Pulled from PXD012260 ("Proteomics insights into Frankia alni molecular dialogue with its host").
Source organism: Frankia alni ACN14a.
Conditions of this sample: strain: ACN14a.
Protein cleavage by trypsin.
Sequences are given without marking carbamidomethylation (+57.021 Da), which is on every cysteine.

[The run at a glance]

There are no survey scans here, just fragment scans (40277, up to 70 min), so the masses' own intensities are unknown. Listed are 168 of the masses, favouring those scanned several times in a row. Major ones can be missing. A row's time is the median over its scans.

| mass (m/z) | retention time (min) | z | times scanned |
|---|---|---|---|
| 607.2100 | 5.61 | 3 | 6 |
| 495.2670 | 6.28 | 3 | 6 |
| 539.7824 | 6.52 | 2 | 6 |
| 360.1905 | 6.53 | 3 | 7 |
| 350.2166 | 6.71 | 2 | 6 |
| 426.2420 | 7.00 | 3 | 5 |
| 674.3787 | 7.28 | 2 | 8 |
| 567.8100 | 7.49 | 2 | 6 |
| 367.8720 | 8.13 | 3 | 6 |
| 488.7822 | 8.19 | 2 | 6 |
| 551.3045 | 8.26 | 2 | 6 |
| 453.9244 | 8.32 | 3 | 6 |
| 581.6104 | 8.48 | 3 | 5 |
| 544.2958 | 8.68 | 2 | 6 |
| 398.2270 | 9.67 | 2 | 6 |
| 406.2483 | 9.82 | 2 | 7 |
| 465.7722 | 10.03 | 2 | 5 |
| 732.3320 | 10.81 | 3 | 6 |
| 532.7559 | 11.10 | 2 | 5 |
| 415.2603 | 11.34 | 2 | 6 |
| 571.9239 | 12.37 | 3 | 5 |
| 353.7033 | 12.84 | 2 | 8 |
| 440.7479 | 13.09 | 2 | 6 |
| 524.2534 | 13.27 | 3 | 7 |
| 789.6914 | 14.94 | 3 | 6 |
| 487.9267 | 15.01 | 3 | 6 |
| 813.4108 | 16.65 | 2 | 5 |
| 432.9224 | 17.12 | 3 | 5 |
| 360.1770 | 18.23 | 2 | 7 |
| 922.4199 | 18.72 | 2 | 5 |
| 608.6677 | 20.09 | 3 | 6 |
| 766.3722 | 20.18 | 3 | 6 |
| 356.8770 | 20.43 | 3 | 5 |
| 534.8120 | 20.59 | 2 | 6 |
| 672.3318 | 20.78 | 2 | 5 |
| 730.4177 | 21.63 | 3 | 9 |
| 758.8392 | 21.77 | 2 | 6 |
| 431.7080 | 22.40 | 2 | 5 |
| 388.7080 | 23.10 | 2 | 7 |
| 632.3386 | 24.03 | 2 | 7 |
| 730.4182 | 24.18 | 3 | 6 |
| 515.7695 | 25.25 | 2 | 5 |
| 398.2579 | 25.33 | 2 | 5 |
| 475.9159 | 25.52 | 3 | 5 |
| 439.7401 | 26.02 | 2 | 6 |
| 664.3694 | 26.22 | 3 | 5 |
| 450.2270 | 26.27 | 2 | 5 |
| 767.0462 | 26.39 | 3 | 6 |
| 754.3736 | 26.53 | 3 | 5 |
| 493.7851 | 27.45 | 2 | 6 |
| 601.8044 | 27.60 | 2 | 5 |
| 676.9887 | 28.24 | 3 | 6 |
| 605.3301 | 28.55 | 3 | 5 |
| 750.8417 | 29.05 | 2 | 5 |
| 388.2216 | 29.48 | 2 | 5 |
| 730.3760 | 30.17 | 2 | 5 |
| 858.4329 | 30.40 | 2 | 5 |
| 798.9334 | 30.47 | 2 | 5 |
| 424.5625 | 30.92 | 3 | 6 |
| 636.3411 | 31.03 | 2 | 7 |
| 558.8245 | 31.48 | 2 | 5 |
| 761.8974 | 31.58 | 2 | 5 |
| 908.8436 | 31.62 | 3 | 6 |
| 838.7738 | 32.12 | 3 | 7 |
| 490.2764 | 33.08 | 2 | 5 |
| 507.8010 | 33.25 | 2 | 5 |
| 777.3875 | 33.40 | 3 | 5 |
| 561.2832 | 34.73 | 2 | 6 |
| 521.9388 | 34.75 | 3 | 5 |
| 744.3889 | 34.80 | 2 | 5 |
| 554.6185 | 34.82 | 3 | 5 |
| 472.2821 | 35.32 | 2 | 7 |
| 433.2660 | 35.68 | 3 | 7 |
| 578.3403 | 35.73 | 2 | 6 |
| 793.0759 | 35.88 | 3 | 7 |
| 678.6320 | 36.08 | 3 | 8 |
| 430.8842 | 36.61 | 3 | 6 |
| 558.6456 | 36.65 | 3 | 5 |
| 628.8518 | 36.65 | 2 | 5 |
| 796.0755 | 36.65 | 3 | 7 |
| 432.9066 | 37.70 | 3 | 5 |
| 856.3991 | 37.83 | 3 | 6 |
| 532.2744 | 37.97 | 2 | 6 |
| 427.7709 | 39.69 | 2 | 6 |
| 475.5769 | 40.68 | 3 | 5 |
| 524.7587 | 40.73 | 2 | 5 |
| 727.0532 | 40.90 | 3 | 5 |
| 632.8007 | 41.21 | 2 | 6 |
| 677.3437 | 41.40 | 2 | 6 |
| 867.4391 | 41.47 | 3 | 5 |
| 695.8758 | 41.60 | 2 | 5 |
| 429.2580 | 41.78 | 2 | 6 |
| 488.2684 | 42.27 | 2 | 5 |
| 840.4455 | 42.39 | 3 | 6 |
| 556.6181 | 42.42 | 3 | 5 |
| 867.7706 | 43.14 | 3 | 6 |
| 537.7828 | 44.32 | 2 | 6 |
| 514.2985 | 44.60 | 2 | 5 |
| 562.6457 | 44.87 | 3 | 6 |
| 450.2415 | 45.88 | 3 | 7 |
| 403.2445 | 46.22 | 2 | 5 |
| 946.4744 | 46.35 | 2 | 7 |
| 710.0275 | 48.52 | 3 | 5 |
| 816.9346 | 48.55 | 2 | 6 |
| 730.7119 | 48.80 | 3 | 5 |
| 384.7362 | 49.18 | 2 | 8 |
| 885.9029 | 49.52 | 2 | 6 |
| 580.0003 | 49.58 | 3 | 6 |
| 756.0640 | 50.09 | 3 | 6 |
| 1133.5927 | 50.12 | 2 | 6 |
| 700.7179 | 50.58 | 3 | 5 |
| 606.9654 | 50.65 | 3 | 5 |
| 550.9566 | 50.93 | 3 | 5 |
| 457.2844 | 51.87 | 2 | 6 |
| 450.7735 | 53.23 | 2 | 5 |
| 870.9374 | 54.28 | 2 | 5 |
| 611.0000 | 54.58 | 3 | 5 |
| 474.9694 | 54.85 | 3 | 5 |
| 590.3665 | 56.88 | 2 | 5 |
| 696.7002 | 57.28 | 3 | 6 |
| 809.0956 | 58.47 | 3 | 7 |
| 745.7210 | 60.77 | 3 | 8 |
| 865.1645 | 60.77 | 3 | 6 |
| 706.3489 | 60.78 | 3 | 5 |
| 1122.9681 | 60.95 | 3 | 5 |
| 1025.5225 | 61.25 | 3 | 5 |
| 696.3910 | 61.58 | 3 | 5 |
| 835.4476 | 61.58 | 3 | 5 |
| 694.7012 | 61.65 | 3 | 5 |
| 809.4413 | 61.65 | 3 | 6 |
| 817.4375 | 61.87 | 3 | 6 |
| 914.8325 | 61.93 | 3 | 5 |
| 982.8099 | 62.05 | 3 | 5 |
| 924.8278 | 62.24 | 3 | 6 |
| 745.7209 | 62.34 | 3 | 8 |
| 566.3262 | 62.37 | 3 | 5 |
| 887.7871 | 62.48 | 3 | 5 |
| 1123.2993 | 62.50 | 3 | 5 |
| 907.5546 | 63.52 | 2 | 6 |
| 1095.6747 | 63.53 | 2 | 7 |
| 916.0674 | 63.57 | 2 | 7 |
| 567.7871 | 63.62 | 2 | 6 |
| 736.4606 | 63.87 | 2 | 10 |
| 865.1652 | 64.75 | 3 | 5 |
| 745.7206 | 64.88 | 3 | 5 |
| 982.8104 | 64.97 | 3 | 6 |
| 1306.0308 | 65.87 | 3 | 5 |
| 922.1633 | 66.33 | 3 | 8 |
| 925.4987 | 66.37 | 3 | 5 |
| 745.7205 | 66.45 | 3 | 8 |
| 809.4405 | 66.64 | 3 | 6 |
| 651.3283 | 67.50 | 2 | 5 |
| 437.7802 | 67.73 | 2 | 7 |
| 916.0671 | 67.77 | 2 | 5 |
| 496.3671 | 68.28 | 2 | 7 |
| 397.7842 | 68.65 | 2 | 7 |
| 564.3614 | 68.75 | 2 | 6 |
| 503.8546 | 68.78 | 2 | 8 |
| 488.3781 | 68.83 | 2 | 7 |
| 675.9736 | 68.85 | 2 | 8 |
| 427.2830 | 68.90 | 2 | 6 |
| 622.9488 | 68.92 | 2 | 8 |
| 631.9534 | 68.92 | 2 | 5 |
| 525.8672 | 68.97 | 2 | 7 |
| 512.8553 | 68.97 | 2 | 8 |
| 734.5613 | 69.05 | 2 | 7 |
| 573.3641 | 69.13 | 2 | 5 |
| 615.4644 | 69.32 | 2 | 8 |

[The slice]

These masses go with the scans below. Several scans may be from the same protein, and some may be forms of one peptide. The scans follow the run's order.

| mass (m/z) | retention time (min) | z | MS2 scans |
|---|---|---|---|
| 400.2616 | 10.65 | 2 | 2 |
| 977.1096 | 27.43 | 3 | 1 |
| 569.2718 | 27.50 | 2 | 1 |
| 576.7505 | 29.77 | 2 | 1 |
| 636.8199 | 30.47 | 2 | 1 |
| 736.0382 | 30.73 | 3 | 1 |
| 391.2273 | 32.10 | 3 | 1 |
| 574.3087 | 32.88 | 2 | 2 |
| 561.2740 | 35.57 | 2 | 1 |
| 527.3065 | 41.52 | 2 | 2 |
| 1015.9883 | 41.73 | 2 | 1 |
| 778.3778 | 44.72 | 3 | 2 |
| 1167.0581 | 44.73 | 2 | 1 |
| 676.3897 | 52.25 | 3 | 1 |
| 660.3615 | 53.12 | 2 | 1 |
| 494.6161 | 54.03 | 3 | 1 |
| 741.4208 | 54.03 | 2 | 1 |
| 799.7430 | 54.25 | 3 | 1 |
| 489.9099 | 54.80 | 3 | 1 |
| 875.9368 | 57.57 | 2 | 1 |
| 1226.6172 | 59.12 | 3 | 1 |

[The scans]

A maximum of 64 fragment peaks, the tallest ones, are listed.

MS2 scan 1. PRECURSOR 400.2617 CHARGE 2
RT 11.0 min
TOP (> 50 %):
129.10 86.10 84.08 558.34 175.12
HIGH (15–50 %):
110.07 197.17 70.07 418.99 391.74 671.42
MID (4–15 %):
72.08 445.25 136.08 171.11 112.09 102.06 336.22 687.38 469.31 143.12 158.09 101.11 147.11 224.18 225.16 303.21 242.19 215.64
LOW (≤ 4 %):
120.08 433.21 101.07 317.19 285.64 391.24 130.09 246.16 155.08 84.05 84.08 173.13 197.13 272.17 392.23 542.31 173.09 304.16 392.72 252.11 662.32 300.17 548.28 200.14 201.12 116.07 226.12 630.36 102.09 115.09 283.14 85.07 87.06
Fragment assignments: y1 +R = 175.12, y2 +A = 246.16, y3 +A = 317.19, y4 +Q = 445.25, y5 +L = 558.34, y6 +I = 671.42, b2 +KI = 242.19, y1-NH3 = 158.09, y3-NH3 = 300.17, b2-H2O = 224.18, b2-NH3 = 225.16, a1 = 101.11, p-NH3^2 = 391.74, immonium Q-NH3 = 84.05, immonium K-NH3 = 84.08, immonium L/I = 86.10, immonium Q = 101.07, immonium R-NH3 = 112.09
Sequence: KILQAAR
Reliability: secure, 99%
Competing matches: nothing close

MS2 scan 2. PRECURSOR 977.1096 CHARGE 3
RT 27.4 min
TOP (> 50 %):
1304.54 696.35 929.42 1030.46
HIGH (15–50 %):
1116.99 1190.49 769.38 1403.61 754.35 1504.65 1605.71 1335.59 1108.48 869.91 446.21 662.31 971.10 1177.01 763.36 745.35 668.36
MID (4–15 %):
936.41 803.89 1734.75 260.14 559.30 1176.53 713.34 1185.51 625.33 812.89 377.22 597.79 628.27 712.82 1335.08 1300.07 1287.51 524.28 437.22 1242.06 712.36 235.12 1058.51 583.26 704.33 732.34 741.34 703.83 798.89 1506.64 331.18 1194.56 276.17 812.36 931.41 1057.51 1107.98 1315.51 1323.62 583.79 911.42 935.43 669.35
Fragment assignments: no ion series assigned
Sequence: no confident match
Some peaks fit a peptide that may have been co-isolated: MKADIHPTYHETTVNCTCGSTFTTR (3+), giving b2 = 260.14, y2 = 276.17, b3 = 331.18, y3 = 377.22, b4 = 446.21, y5 = 625.33, b6 = 696.35, y6 = 712.36, y7 = 769.38, y8 = 929.42, y9 = 1030.46, b9 = 1057.51, y10 = 1190.49, y11 = 1304.54, b11 = 1323.62, y12 = 1403.61, y13 = 1504.65, y14 = 1605.71

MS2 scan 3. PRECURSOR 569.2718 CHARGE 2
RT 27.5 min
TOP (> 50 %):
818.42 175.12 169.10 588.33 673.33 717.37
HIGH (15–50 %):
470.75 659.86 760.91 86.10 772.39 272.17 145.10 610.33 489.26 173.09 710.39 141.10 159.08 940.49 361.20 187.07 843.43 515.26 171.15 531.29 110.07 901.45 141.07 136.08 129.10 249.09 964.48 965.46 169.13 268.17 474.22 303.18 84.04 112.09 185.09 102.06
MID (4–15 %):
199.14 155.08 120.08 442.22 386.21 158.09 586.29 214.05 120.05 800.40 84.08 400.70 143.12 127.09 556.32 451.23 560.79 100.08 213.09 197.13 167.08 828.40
Fragment assignments: y1 +R = 175.12, y2 +W = 361.20, y3 +Q = 489.26, y4 +V = 588.33, y5 +E = 717.37, y6 +T = 818.42, b2 +AT = 173.09, y1-NH3 = 158.09, y6-H2O = 800.40, y6-H2O^2 = 400.70, y7-CH4SO = 901.45, y7-H2O^2 = 474.22, b2-H2O = 155.08, a2 = 145.10, immonium E-H2O = 84.04, immonium E = 102.06, immonium R-NH3 = 112.09
Sequence: ATM[Oxidation]TEVQWR
Reliability: secure, 99%
Competing matches: nothing close

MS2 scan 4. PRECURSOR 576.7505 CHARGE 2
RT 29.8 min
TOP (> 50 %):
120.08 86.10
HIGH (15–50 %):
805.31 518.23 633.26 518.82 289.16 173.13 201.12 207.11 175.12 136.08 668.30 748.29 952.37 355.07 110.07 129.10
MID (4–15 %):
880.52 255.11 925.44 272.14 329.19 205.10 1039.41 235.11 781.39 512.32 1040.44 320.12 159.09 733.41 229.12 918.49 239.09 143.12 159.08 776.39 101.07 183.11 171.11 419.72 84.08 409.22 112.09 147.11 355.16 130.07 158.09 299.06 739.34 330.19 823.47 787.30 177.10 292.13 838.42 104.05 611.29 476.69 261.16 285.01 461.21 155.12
Fragment assignments: y1 +R = 175.12, y2 +N = 289.16, y4 +GD = 461.21, y5 +G = 518.23, y6 +N[Deamidated] = 633.26, y7 +D = 748.29, y8 +G = 805.31, y9 +F = 952.37, y9^2 = 476.69, y10 +S = 1039.41, b2 +LS = 201.12, y1-NH3 = 158.09, y2-NH3 = 272.14, y8-H2O = 787.30, b2-H2O = 183.11, b3-H2O = 330.19, a2 = 173.13, internal FG-CO = 177.10, internal FG = 205.10, internal SF-CO = 207.11, internal SF = 235.11, internal SFG = 292.13, internal FGD = 320.12, immonium L/I = 86.10, immonium R-NH3 = 112.09, immonium F = 120.08
Sequence: LSFGDN[Deamidated]GGDNR
Reliability: secure, 99%
Competing matches: nothing close

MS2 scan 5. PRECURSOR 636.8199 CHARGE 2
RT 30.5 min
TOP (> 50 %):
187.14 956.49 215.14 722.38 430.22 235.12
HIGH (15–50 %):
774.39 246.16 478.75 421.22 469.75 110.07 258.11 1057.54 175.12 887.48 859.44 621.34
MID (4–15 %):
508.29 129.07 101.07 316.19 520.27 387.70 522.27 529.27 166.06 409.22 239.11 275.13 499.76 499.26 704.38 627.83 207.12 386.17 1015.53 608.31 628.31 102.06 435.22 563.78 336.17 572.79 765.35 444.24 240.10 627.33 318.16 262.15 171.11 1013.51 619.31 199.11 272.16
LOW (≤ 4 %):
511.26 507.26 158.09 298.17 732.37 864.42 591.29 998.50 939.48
Fragment assignments: y1 +R = 175.12, y2 +S = 262.15, y3 +F = 409.22, y4 +V = 508.29, y6 +HE = 774.39, y6^2 = 387.70, y7 +L = 887.48, y7^2 = 444.24, y8 +Q = 1015.53, y9^2 +E = 572.79, y10^2 +A = 608.31, b2 +GA = 129.07, b3 +E = 258.11, b4 +Q = 386.17, b7 +LHE = 765.35, b8 +V = 864.42, y1-NH3 = 158.09, y8-NH3 = 998.50, y8-NH3^2 = 499.76, y9-H2O^2 = 563.78, b3-H2O = 240.10, a2 = 101.07, p-NH3^2 = 628.31, immonium E = 102.06, immonium H = 110.07
Sequence: GAEQLHEVFSR
Reliability: secure, 99%
Competing matches: nothing close
Apparently also in the isolation window: TITPHTVFEAR (2+), giving b2 = 215.14, y2 = 246.16, b3 = 316.19, y4 = 522.27, y5 = 621.34, y6 = 722.38, y7 = 859.44, y8 = 956.49, y9 = 1057.54

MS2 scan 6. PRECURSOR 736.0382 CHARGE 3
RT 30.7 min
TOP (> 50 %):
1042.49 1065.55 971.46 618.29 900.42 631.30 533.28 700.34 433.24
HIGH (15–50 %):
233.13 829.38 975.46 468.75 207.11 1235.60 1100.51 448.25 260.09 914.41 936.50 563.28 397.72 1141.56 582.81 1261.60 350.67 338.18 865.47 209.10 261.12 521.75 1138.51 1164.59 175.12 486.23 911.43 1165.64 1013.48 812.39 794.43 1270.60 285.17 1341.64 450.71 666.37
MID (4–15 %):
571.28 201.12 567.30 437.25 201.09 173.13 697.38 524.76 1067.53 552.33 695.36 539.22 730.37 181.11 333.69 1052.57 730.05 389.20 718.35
Fragment assignments: y1 +R = 175.12, y4 +ATT = 448.25, y5 +D = 563.28, y6 +H = 700.34, y6^2 = 350.67, y7 +E = 829.38, y8 +A = 900.42, y8^2 = 450.71, y9 +A = 971.46, y9^2 = 486.23, y10 +A = 1042.49, y10^2 = 521.75, y11 +V = 1141.56, y11^2 = 571.28, y12 +E = 1270.60, y13 +A = 1341.64, b3 +GAR = 285.17, b7 = 666.37, b7^2 = 333.69, b8 +Q = 794.43, b8^2 = 397.72, b9 +A = 865.47, b9^2 = 433.24, b10 +A = 936.50, b10^2 = 468.75, b11 +E = 1065.55, b11^2 = 533.28, b12^2 +V = 582.81, b8-NH3^2 = 389.20, b11-NH3^2 = 524.76, p-NH3^3 = 730.37, internal AE = 201.09
Sequence: GARPGLNQAAEVAAAEHDATTR
Reliability: secure, 99%
Competing matches: nothing close
Apparently also in the isolation window: SGDLSVDETTYSAK (2+), giving b3 = 260.09, y8 = 914.41, y9 = 1013.48, y10 = 1100.51

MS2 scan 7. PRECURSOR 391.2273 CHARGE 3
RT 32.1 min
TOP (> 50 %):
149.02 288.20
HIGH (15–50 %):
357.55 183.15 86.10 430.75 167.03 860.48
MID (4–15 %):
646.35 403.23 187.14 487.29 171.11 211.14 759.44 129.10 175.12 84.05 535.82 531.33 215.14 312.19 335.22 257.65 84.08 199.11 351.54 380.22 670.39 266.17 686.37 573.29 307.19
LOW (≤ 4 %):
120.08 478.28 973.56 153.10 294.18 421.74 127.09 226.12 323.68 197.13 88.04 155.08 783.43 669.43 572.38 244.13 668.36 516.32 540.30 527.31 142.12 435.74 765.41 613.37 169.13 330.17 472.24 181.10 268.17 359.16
Fragment assignments: y1 +R = 175.12, y2 +L = 288.20, y3 +D = 403.23, y4 +K = 531.33, y4^2 = 266.17, y5 +D = 646.35, y5^2 = 323.68, y6 +L = 759.44, y6^2 = 380.22, y7 +T = 860.48, y7^2 = 430.75, y8 +L = 973.56, y8^2 = 487.29, y9^2 +P = 535.82, y9^3 = 357.55, b2 +TP = 199.11, b3 +L = 312.19, y4-NH3^2 = 257.65, y7-H2O^2 = 421.74, y8-H2O^2 = 478.28, b2-H2O = 181.10, b3-H2O = 294.18, a2 = 171.11, internal PL-CO = 183.15, internal LT-CO = 187.14, internal LT-H2O = 197.13, internal PL = 211.14, internal LT = 215.14, internal DK = 244.13, internal TLD = 330.17, internal DKD = 359.16, internal LDKD = 472.24, internal PLTLD = 540.30, immonium K-NH3 = 84.08, immonium L/I = 86.10, immonium D = 88.04
Sequence: TPLTLDKDLR
Reliability: secure, 99%
Competing matches: nothing close

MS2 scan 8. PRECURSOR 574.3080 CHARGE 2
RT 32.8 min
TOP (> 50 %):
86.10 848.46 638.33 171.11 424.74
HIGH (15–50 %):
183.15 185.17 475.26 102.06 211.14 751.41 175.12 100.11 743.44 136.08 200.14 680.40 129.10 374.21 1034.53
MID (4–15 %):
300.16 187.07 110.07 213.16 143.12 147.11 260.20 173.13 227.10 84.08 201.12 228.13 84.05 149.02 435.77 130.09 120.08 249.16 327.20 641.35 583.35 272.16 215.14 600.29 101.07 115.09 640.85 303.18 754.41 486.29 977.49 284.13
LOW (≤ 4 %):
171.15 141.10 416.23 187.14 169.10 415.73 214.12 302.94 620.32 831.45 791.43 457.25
Fragment assignments: y1 +R = 175.12, y2 +Q = 303.18, y3 +A = 374.21, y4 +T = 475.26, y5 +Y = 638.33, y6 +L = 751.41, y7 +P = 848.46, y7^2 = 424.74, y9 +GE = 1034.53, b2 +LG = 171.11, b3 +E = 300.16, y5-H2O = 620.32, y7-H2O^2 = 415.73, y7-NH3^2 = 416.23, a2 = 143.12, a3 = 272.16, internal PL-CO = 183.15, internal GE = 187.07, internal PL = 211.14, internal EP = 227.10, internal GEP = 284.13, immonium E-H2O = 84.05, immonium L/I = 86.10, immonium Q = 101.07, immonium E = 102.06, immonium Y = 136.08
Sequence: LGEPLYTAQR
Reliability: secure, 99%
Competing matches: nothing close

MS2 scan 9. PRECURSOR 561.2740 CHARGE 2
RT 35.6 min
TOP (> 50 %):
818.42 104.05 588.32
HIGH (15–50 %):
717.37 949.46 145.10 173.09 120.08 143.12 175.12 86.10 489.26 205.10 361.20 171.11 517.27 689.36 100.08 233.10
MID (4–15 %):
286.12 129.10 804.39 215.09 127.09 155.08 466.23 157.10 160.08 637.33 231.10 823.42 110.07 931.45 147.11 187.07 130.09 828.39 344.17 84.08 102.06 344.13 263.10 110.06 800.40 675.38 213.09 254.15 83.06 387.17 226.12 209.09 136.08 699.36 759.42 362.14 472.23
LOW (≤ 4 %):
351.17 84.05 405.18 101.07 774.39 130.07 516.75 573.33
Compared with scan 3, this peptide measures about 16.00 Da lighter. Shared peaks include that scan's b2, y1, y2, y3, y4, y5 and y6.
Fragment assignments: y1 +R = 175.12, y2 +W = 361.20, y3 +Q = 489.26, y4 +V = 588.32, y5 +E = 717.37, y6 +T = 818.42, y7 +M = 949.46, b2 +AT = 173.09, b4 +MT = 405.18, y2-NH3 = 344.17, y3-NH3 = 472.23, y5-H2O = 699.36, y6-H2O = 800.40, y7-H2O = 931.45, y7-H2O^2 = 466.23, y8-H2O^2 = 516.75, b2-H2O = 155.08, b3-H2O = 286.12, b4-H2O = 387.17, a2 = 145.10, internal TM-CO = 205.10, internal TE-H2O = 213.09, internal TM-H2O = 215.09, internal TE = 231.10, internal TM = 233.10, internal MTE-H2O = 344.13, internal MTE = 362.14, immonium E-H2O = 84.05, immonium Q = 101.07, immonium E = 102.06, immonium M = 104.05
Sequence: ATMTEVQWR
Reliability: secure, 99%
Competing matches: nothing close

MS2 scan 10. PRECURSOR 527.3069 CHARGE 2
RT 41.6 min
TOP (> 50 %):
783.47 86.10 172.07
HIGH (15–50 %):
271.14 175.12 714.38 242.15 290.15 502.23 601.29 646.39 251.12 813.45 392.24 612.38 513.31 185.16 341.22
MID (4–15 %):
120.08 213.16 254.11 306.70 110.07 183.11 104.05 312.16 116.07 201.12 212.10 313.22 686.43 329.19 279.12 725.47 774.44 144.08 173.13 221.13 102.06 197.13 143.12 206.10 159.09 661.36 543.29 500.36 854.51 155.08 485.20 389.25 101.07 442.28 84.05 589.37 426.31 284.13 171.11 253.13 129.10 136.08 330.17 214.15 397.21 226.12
Fragment assignments: y1 +R = 175.12, y4 +LLV = 500.36, y6 +GE = 686.43, y7 +P = 783.47, y7^2 = 392.24, b2 +NG = 172.07, b3 +V = 271.14, b3-H2O = 253.13, b3-NH3 = 254.11, a2 = 144.08, internal PGE = 284.13, internal PGEL = 397.21, immonium E-H2O = 84.05, immonium L/I = 86.10, immonium E = 102.06
Sequence: NGVPGELLVR
Reliability: secure, 99%
Competing matches: nothing close
Apparently also in the isolation window: AGIVLVPDDR (2+), giving b3 = 242.15, y2 = 290.15, b4 = 341.22, y4 = 502.23, y5 = 601.29, y6 = 714.38, y7 = 813.45

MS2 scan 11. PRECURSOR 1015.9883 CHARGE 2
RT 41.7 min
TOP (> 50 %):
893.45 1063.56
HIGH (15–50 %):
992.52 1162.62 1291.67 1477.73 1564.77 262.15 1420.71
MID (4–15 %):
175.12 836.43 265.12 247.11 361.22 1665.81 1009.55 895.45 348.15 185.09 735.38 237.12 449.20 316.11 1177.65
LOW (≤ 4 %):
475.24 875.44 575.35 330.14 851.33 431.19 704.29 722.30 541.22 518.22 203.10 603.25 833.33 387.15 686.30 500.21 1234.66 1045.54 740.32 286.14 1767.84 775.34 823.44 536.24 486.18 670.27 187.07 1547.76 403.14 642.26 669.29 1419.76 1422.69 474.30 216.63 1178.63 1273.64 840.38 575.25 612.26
Fragment assignments: y1 +R = 175.12, y2 +S = 262.15, y3 +V = 361.22, y4 +L = 474.30, y5 +T = 575.35, y6 +C = 735.38, y7 +T = 836.43, y8 +G = 893.45, y9 +V = 992.52, y10 +A = 1063.56, y11 +V = 1162.62, y12 +E = 1291.67, y13 +E = 1420.71, y14 +G = 1477.73, y15 +S = 1564.77, y16 +T = 1665.81, b2 +YT = 265.12, b7 = 740.32, y8-H2O = 875.44, y10-H2O = 1045.54, b2-H2O = 247.11, b3-H2O = 348.15, b4-H2O = 449.20, b5-H2O = 536.24, b7-H2O = 722.30, b8-H2O = 851.33, a2 = 237.12, internal TT-H2O = 185.09, internal GE = 187.07, internal TT = 203.10, internal GEE = 316.11, internal SGEE = 403.14
Sequence: YTTTSGEEVAVGTCTLVSR
Reliability: secure, 99%
Competing matches: nothing close

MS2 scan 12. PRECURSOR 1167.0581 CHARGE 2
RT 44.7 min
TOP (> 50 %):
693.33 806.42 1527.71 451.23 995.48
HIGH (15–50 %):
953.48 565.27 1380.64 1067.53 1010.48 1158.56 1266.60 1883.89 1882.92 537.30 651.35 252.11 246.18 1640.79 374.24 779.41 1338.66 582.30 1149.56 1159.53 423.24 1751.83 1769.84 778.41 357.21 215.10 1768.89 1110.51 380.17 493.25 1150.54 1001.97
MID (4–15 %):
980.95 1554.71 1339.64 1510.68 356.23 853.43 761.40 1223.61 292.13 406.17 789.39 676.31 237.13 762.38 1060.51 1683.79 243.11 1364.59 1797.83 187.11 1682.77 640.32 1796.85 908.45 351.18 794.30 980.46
Fragment assignments: y2 +VK = 246.18, y3 +Q = 374.24, y4 +Y = 537.30, y5 +N = 651.35, y6 +Q = 779.41, y7 +E = 908.45, y8 +S = 995.48, y9 +D = 1110.51, y11 +VG = 1266.60, y12 +N = 1380.64, y13 +F = 1527.71, y14 +I = 1640.79, y16 +NQ = 1882.92, y17^2 +H = 1010.48, b2 +DV = 215.10, b4 +VH = 451.23, b5 +N = 565.27, b6 +Q = 693.33, b7 +I = 806.42, b8 +F = 953.48, b9 +N = 1067.53, b11 +VG = 1223.61, b12 +D = 1338.66, b14 +SE = 1554.71, b15 +Q = 1682.77, b16 +N = 1796.85, b17^2 +Y = 980.46, y3-H2O = 356.23, y3-NH3 = 357.21, y6-NH3 = 762.38, y13-NH3 = 1510.68, y15-NH3 = 1751.83, y17-NH3^2 = 1001.97, b6-NH3 = 676.31, b7-NH3 = 789.39, b10-NH3 = 1149.56, a2 = 187.11, a4 = 423.24, p-NH3^2 = 1158.56, internal VH = 237.13, internal NQ = 243.11, internal HN = 252.11, internal YQ = 292.13, internal VHN = 351.18, internal HNQ = 380.17, internal QNY = 406.17, internal HNQI = 493.25
Sequence: DVVHNQIFNVGDSEQNYQVK
Reliability: secure, 99%
Competing matches: nothing close

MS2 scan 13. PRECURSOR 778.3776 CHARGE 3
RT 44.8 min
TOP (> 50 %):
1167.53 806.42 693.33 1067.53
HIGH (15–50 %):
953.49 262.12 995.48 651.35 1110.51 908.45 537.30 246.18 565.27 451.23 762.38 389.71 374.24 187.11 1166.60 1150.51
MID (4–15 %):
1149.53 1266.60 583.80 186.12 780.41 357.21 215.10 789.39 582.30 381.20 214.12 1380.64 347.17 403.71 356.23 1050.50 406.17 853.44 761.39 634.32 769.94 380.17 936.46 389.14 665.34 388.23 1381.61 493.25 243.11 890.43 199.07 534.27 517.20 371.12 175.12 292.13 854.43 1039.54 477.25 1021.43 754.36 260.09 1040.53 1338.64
Same neutral mass as scan 12, in a different charge state and at about the same time. The peaks in common include that scan's y3, y4, y5, y7, y8, y9, y11 and y12.
Fragment assignments: y2 +VK = 246.18, y3 +Q = 374.24, y4 +Y = 537.30, y5 +N = 651.35, y7 +EQ = 908.45, y8 +S = 995.48, y9 +D = 1110.51, y10 +G = 1167.53, y11 +V = 1266.60, y12 +N = 1380.64, b2 +DV = 215.10, b4 +VH = 451.23, b5 +N = 565.27, b6 +Q = 693.33, b6^2 = 347.17, b7 +I = 806.42, b7^2 = 403.71, b8 +F = 953.49, b8^2 = 477.25, b9 +N = 1067.53, b9^2 = 534.27, b10 +V = 1166.60, b10^2 = 583.80, b12 +GD = 1338.64, y3-H2O = 356.23, y3-NH3 = 357.21, y5-NH3 = 634.32, y6-NH3 = 762.38, y10-H2O = 1149.53, b7-NH3 = 789.39, b8-NH3 = 936.46, b9-NH3 = 1050.50, a2 = 187.11, a6 = 665.34, internal NV-CO = 186.12, internal NV = 214.12, internal NQ = 243.11, internal GDS = 260.09, internal FN = 262.12, internal YQ = 292.13, internal HNQ = 380.17, internal QNY = 406.17, internal HNQI = 493.25
Sequence: DVVHNQIFNVGDSEQNYQVK
Reliability: secure, 99%
Competing matches: nothing close

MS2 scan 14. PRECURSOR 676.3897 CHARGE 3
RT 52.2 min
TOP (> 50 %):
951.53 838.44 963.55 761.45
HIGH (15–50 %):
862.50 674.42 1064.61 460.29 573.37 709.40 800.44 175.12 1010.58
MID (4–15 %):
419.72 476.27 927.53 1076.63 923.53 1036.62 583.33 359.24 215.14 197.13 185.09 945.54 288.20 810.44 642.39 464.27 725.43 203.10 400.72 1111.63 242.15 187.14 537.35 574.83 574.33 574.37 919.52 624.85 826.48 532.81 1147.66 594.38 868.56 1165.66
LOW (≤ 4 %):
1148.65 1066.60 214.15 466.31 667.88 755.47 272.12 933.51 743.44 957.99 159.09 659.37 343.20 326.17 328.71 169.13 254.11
Fragment assignments: y1 +R = 175.12, y2 +I = 288.20, y3 +A = 359.24, y4 +T = 460.29, y5 +L = 573.37, y6 +T = 674.42, y7 +S = 761.45, y8 +T = 862.50, y9 +T = 963.55, y10 +I = 1076.63, b4 = 466.31, b5 +A = 537.35, b6 +G = 594.38, b7 +D = 709.40, b8 +E = 838.44, b8^2 = 419.72, b9 +L = 951.53, b9^2 = 476.27, b10 +I = 1064.61, b10^2 = 532.81, b11 +T = 1165.66, b11^2 = 583.33, y6-H2O^2 = 328.71, y7-H2O = 743.44, y9-H2O = 945.54, b9-H2O = 933.51, b11-H2O = 1147.66, b11-H2O^2 = 574.33, b12-H2O^2 = 624.85, a8 = 810.44, a9 = 923.53, a10 = 1036.62, internal PV-CO = 169.13, internal TT-H2O = 185.09, internal IT-CO = 187.14, internal PV = 197.13, internal TT = 203.10, internal IT = 215.14, internal LAG = 242.15, b11-H2O^2 M+1 = 574.83
Sequence: RPVLAGDELITTSTLTAIR
Reliability: secure, 99%
Competing matches: nothing close

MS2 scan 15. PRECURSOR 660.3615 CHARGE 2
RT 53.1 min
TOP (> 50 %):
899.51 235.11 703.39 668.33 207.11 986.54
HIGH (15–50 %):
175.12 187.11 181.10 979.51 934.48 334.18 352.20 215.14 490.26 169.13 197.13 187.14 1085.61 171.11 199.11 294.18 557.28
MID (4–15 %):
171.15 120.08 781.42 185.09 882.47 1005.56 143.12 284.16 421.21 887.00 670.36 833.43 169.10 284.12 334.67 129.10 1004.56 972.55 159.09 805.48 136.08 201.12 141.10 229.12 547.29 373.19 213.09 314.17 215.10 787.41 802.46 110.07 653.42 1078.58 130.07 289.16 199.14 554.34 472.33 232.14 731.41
Fragment assignments: y1 +R = 175.12, y2 +G = 232.14, y6 = 703.39, y6^2 = 352.20, y7 +V = 802.46, y8 +P = 899.51, y9 +S = 986.54, y10 +V = 1085.61, b2 +SF = 235.11, b3 +V = 334.18, b4 +S = 421.21, a2 = 207.11, internal VS-H2O = 169.10, internal PV-CO = 169.13, internal SP = 185.09, internal VS = 187.11, internal PV = 197.13, internal VSP = 284.16, internal PVP = 294.18, internal PFQ = 373.19, immonium F = 120.08
Sequence: SFVSPVPFQVGR
Reliability: secure, 99%
Competing matches: nothing close

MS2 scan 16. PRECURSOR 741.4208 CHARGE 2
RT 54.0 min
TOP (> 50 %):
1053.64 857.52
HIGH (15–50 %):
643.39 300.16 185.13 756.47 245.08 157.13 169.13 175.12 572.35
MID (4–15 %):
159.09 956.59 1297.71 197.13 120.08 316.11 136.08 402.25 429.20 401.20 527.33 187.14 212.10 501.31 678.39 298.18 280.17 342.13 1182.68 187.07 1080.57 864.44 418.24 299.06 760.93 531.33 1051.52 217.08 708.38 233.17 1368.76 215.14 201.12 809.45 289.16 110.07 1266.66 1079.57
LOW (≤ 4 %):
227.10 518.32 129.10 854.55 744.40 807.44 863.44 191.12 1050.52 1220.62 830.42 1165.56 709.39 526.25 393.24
Fragment assignments: y1 +R = 175.12, y2 +N = 289.16, y3 +L = 402.25, y4 +V = 501.31, y5 +A = 572.35, y6 +A = 643.39, y7 +I = 756.47, y8 +T = 857.52, y9 +V = 956.59, y10 +P = 1053.64, y10^2 = 527.33, y11 +E = 1182.68, y12 +D = 1297.71, b2 +IA = 185.13, b3 +D = 300.16, b4 +E = 429.20, b5 +P = 526.25, y10-H2O^2 = 518.32, a2 = 157.13, a4 = 401.20, internal PV-CO = 169.13, internal AD = 187.07, internal TI-CO = 187.14, internal PV = 197.13, internal VT = 201.12, internal TI = 215.14, internal DE-CO = 217.08, internal EP = 227.10, internal DE = 245.08, internal PVT-H2O = 280.17, internal PVT = 298.18, internal ADE = 316.11, internal DEP = 342.13
Sequence: IADEPVTIAAVLNR
Reliability: secure, 99%
Competing matches: nothing close

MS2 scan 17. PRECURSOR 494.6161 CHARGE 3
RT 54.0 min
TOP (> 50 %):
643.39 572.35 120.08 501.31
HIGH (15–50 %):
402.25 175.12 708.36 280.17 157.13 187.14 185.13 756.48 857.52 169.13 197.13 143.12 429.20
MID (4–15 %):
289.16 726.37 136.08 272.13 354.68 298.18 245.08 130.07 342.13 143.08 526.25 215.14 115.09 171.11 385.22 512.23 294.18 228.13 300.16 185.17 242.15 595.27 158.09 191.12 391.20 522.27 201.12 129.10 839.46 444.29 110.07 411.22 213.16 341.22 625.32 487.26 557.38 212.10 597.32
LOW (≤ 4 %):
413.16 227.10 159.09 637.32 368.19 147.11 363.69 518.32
The same neutral mass as scan 16, at another charge and at about the same time. The peaks in common include scan 16's y1, y2, y3, y4, y5, y6, y7 and y8.
Fragment assignments: y1 +R = 175.12, y2 +N = 289.16, y3 +L = 402.25, y4 +V = 501.31, y5 +A = 572.35, y6 +A = 643.39, y7 +I = 756.48, y8 +T = 857.52, b2 +IA = 185.13, b3 +D = 300.16, b4 +E = 429.20, b5 +P = 526.25, b6 +V = 625.32, b7 +T = 726.37, y1-NH3 = 158.09, y2-NH3 = 272.13, y3-NH3 = 385.22, y10-H2O^2 = 518.32, b7-H2O = 708.36, a2 = 157.13, a6 = 597.32, internal AA-CO = 115.09, internal AA = 143.08, internal AV-CO = 143.12, internal PV-CO = 169.13, internal AV = 171.11, internal VL-CO = 185.17, internal TI-CO = 187.14, internal PV = 197.13, internal VT = 201.12, internal VL = 213.16, internal TI = 215.14, internal EP = 227.10, internal LN = 228.13, internal AAV = 242.15, internal DE = 245.08, internal PVT-H2O = 280.17, internal PVT = 298.18, internal DEP = 342.13
Sequence: IADEPVTIAAVLNR
Reliability: secure, 99%
Competing matches: nothing close

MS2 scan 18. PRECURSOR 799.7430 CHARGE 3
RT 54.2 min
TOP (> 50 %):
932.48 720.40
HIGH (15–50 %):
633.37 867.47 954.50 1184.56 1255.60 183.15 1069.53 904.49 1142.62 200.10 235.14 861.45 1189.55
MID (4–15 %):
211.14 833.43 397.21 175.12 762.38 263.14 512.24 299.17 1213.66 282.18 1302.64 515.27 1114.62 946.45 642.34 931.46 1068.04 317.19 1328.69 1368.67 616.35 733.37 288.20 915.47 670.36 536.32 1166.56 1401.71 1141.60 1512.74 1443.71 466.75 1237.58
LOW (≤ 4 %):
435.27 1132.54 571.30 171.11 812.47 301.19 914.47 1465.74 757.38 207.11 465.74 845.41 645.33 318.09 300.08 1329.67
Fragment assignments: y1 +R = 175.12, y2 +L = 288.20, y3 +F = 435.27, y4 +T = 536.32, y5 +P = 633.37, y5^2 = 317.19, y6 +S = 720.40, y7 +F = 867.47, y8 +S = 954.50, y9 +D = 1069.53, y10 +D = 1184.56, y11 +A = 1255.60, y12 +L = 1368.67, y13 +P = 1465.74, y13^2 = 733.37, y19^2 = 1068.04, b2 +VY = 263.14, b6 = 762.38, b7 +V = 861.45, b8 +A = 932.48, b8^2 = 466.75, b9^2 +P = 515.27, b10 +L = 1142.62, b11 +A = 1213.66, b12 +D = 1328.69, b13 +D = 1443.71, b17^2 = 931.46, y5-NH3 = 616.35, y10-H2O = 1166.56, y11-H2O = 1237.58, b8-H2O = 914.47, b14-H2O = 1512.74, a2 = 235.14, a8 = 904.49, a10 = 1114.62, internal VA = 171.11, internal PL-CO = 183.15, internal PL = 211.14, internal APL = 282.18, internal DDS-H2O = 300.08, internal DDS = 318.09, internal PLAD = 397.21, internal PLADD = 512.24
Sequence: VYVERDVAPLADDSFSPTFLR
Reliability: secure, 99%
Competing matches: nothing close

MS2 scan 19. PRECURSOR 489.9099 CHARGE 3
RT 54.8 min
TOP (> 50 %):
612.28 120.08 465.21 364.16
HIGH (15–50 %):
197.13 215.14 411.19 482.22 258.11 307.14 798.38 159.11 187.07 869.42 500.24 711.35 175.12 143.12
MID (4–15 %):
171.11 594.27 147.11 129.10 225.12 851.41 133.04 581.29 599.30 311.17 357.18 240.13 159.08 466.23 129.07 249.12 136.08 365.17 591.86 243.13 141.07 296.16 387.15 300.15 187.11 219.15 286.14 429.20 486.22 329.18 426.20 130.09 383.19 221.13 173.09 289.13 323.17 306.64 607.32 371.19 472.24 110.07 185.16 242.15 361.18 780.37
Fragment assignments: y1 +K = 147.11, y2 +C = 307.14, y3 +G = 364.16, y4 +T = 465.21, y5 +F = 612.28, y5^2 = 306.64, y6 +V = 711.35, y7 +S = 798.38, y8 +A = 869.42, b2 +EI = 243.13, b4 +AD = 429.20, b5 +A = 500.24, b6 +V = 599.30, y1-H2O = 129.10, y1-NH3 = 130.09, y2-H2O = 289.13, y5-H2O = 594.27, y7-H2O = 780.37, y8-H2O = 851.41, b2-H2O = 225.12, b3-H2O = 296.16, b4-H2O = 411.19, b5-H2O = 482.22, b6-H2O = 581.29, a2 = 215.14, a5 = 472.24, internal AS-H2O = 141.07, internal AV-CO = 143.12, internal AS = 159.08, internal SV-CO = 159.11, internal AV = 171.11, internal AD = 187.07, internal SV = 187.11, internal FT-CO = 221.13, internal AVA = 242.15, internal FT = 249.12, internal ADA = 258.11, internal DAV = 286.14, internal IAD = 300.15, internal AVAS = 329.18, internal ADAV = 357.18, internal IADA = 371.19, immonium F = 120.08, immonium C(cam) = 133.04
Sequence: EIADAVASVFTGCK
Reliability: secure, 99%
Competing matches: nothing close

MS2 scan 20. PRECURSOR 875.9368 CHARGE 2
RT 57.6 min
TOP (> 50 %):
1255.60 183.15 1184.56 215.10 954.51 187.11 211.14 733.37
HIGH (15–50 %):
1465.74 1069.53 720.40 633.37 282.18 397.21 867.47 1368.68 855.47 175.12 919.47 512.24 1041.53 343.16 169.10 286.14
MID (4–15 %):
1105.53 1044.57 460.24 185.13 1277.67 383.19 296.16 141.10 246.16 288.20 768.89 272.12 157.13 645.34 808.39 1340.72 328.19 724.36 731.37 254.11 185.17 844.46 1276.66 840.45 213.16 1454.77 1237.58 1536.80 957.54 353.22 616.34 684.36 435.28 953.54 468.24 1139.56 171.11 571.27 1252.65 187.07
Compared with scan 18, the neutral mass is about 646.35 Da lighter. The peaks in common include that scan's y7, y8, y9, y10, y11, y12, y13 and y13^2. Shifted by that mass: scan 18's b7 to 215.10 (b2 here), b8 to 286.14 (b3 here).
Fragment assignments: y1 +R = 175.12, y2 +L = 288.20, y3 +F = 435.28, y5 +PT = 633.37, y6 +S = 720.40, y7 +F = 867.47, y8 +S = 954.51, y9 +D = 1069.53, y10 +D = 1184.56, y11 +A = 1255.60, y12 +L = 1368.68, y13 +P = 1465.74, y13^2 = 733.37, y14^2 +A = 768.89, b2 +DV = 215.10, b3 +A = 286.14, b4 +P = 383.19, y5-NH3 = 616.34, y11-H2O = 1237.58, y13-H2O^2 = 724.36, a2 = 187.11, internal AP-CO = 141.10, internal LA-CO = 157.13, internal AP = 169.10, internal VA = 171.11, internal PL-CO = 183.15, internal LA = 185.13, internal AD = 187.07, internal PL = 211.14, internal APL = 282.18, internal APLA = 353.22, internal PLAD = 397.21, internal PLADD = 512.24
Sequence: DVAPLADDSFSPTFLR
Reliability: secure, 99%
Competing matches: nothing close

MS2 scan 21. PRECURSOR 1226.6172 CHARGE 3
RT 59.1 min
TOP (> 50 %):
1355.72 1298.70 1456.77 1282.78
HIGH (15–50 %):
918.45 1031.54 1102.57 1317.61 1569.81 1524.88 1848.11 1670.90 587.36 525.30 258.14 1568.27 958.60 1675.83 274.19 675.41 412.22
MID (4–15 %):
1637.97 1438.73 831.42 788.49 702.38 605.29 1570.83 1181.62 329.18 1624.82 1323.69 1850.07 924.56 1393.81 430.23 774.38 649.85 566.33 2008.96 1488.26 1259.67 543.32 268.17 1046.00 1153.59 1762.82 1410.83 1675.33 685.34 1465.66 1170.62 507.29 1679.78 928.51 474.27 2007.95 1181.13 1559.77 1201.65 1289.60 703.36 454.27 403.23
Fragment assignments: y2 +VR = 274.19, y3 +E = 403.23, y4 +A = 474.27, y5 +L = 587.36, y6 +D = 702.38, y7 +E = 831.42, y8 +S = 918.45, y9 +L = 1031.54, y10 +A = 1102.57, y11 +V = 1201.65, y12 +P = 1298.70, y12^2 = 649.85, y13 +G = 1355.72, y14 +T = 1456.77, y16 +TL = 1670.90, y22^2 = 1181.13, y24^2 +ER = 1323.69, y26^2 +DD = 1438.73, y27^2 +V = 1488.26, y28^2 +C = 1568.27, y29^2 +L = 1624.82, y30^2 +T = 1675.33, b3 +TGV = 258.14, b4 +A = 329.18, b5 +T = 430.23, b6 +L = 543.32, b12 = 1317.61, b18 = 2007.95, y28-NH3^2 = 1559.77, b5-H2O = 412.22, b6-H2O = 525.30, b7-H2O = 685.34, b19-H2O^2 = 1046.00, internal PVA = 268.17, y30^2 M+1 = 1675.83, b18 M+1 = 2008.96
Sequence: TGVATLCVDDERPPYSFVTLTGPVALSEDLAEVR
Reliability: secure, 99%
Competing matches: nothing close
Apparently also in the isolation window: GALFDTPIINQPQVGILGTGIVTK (2+), giving b6 = 605.29, y7 = 675.41, y8 = 788.49, b9 = 928.51, y10 = 958.60, b11 = 1170.62, y13 = 1282.78, y14 = 1410.83, y15 = 1524.88, y16 = 1637.97, y18 = 1848.11

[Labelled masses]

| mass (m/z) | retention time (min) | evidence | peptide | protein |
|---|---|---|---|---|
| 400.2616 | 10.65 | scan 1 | KILQAAR | S-adenosyl methyltransferase (Q0RUB7) |
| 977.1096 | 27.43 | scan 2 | unknown | - |
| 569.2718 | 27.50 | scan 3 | ATM[Oxidation]TEVQWR | Pyridoxamine 5'-phosphate oxidase N-terminal domain-containing protein (Q0RJB8) |
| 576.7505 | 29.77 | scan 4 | LSFGDN[Deamidated]GGDNR | Epimerase/dehydratase (Q0RCE6) |
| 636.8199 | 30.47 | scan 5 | GAEQLHEVFSR | Epimerase/dehydratase (Q0RCE6) |
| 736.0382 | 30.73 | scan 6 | GARPGLNQAAEVAAAEHDATTR | Bacterioferritin (Q0RQP5) |
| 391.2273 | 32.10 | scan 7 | TPLTLDKDLR | Epimerase/dehydratase (Q0RCE6) |
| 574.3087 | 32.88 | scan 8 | LGEPLYTAQR | Bacterioferritin (Q0RQP5) |
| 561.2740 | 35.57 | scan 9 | ATMTEVQWR | Pyridoxamine 5'-phosphate oxidase N-terminal domain-containing protein (Q0RJB8) |
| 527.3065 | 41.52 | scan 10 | NGVPGELLVR | Pyridoxamine 5'-phosphate oxidase N-terminal domain-containing protein (Q0RJB8) |
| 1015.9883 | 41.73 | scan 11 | YTTTSGEEVAVGTCTLVSR | FAS1-like dehydratase domain-containing protein (Q0RRU0) |
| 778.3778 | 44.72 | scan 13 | DVVHNQIFNVGDSEQNYQVK | Epimerase/dehydratase (Q0RCE6) |
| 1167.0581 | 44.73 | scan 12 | DVVHNQIFNVGDSEQNYQVK | Epimerase/dehydratase (Q0RCE6) |
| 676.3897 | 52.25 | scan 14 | RPVLAGDELITTSTLTAIR | FAS1-like dehydratase domain-containing protein (Q0RRU0) |
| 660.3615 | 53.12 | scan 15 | SFVSPVPFQVGR | FAS1-like dehydratase domain-containing protein (Q0RRU0) |
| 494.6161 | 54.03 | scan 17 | IADEPVTIAAVLNR | Bacterioferritin (Q0RQP5) |
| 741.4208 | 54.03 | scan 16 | IADEPVTIAAVLNR | Bacterioferritin (Q0RQP5) |
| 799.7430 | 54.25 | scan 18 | VYVERDVAPLADDSFSPTFLR | Epimerase/dehydratase (Q0RCE6) |
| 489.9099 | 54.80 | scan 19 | EIADAVASVFTGCK | Epimerase/dehydratase (Q0RCE6) |
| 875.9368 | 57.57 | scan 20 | DVAPLADDSFSPTFLR | Epimerase/dehydratase (Q0RCE6) |
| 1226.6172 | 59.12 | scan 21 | TGVATLCVDDERPPYSFVTLTGPVALSEDLAEVR | Pyridoxamine 5'-phosphate oxidase N-terminal domain-containing protein (Q0RJB8) |

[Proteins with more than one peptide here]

- Scans 3, 9, 10 and 21: 3 peptides of Pyridoxamine 5'-phosphate oxidase N-terminal domain-containing protein (FRAAL3751, Q0RJB8). These scans cover residues 2-10, 62-95 and 118-127 of its 141 residues.
- Scans 4, 5, 7, 12, 13, 18, 19 and 20: 7 peptides of Epimerase/dehydratase (FRAAL6256, Q0RCE6). These scans cover residues 45-54, 143-163, 224-268 and 293-303 of its 340 residues.
- Scans 6, 8, 16 and 17: 3 peptides of Bacterioferritin (FRAAL1472, Q0RQP5). These scans cover residues 50-63, 97-118 and 145-154 of its 167 residues.
- Scans 11, 14 and 15: 3 peptides of FAS1-like dehydratase domain-containing protein (FRAAL1060, Q0RRU0). These scans cover residues 4-15, 88-106 and 120-138 of its 145 residues.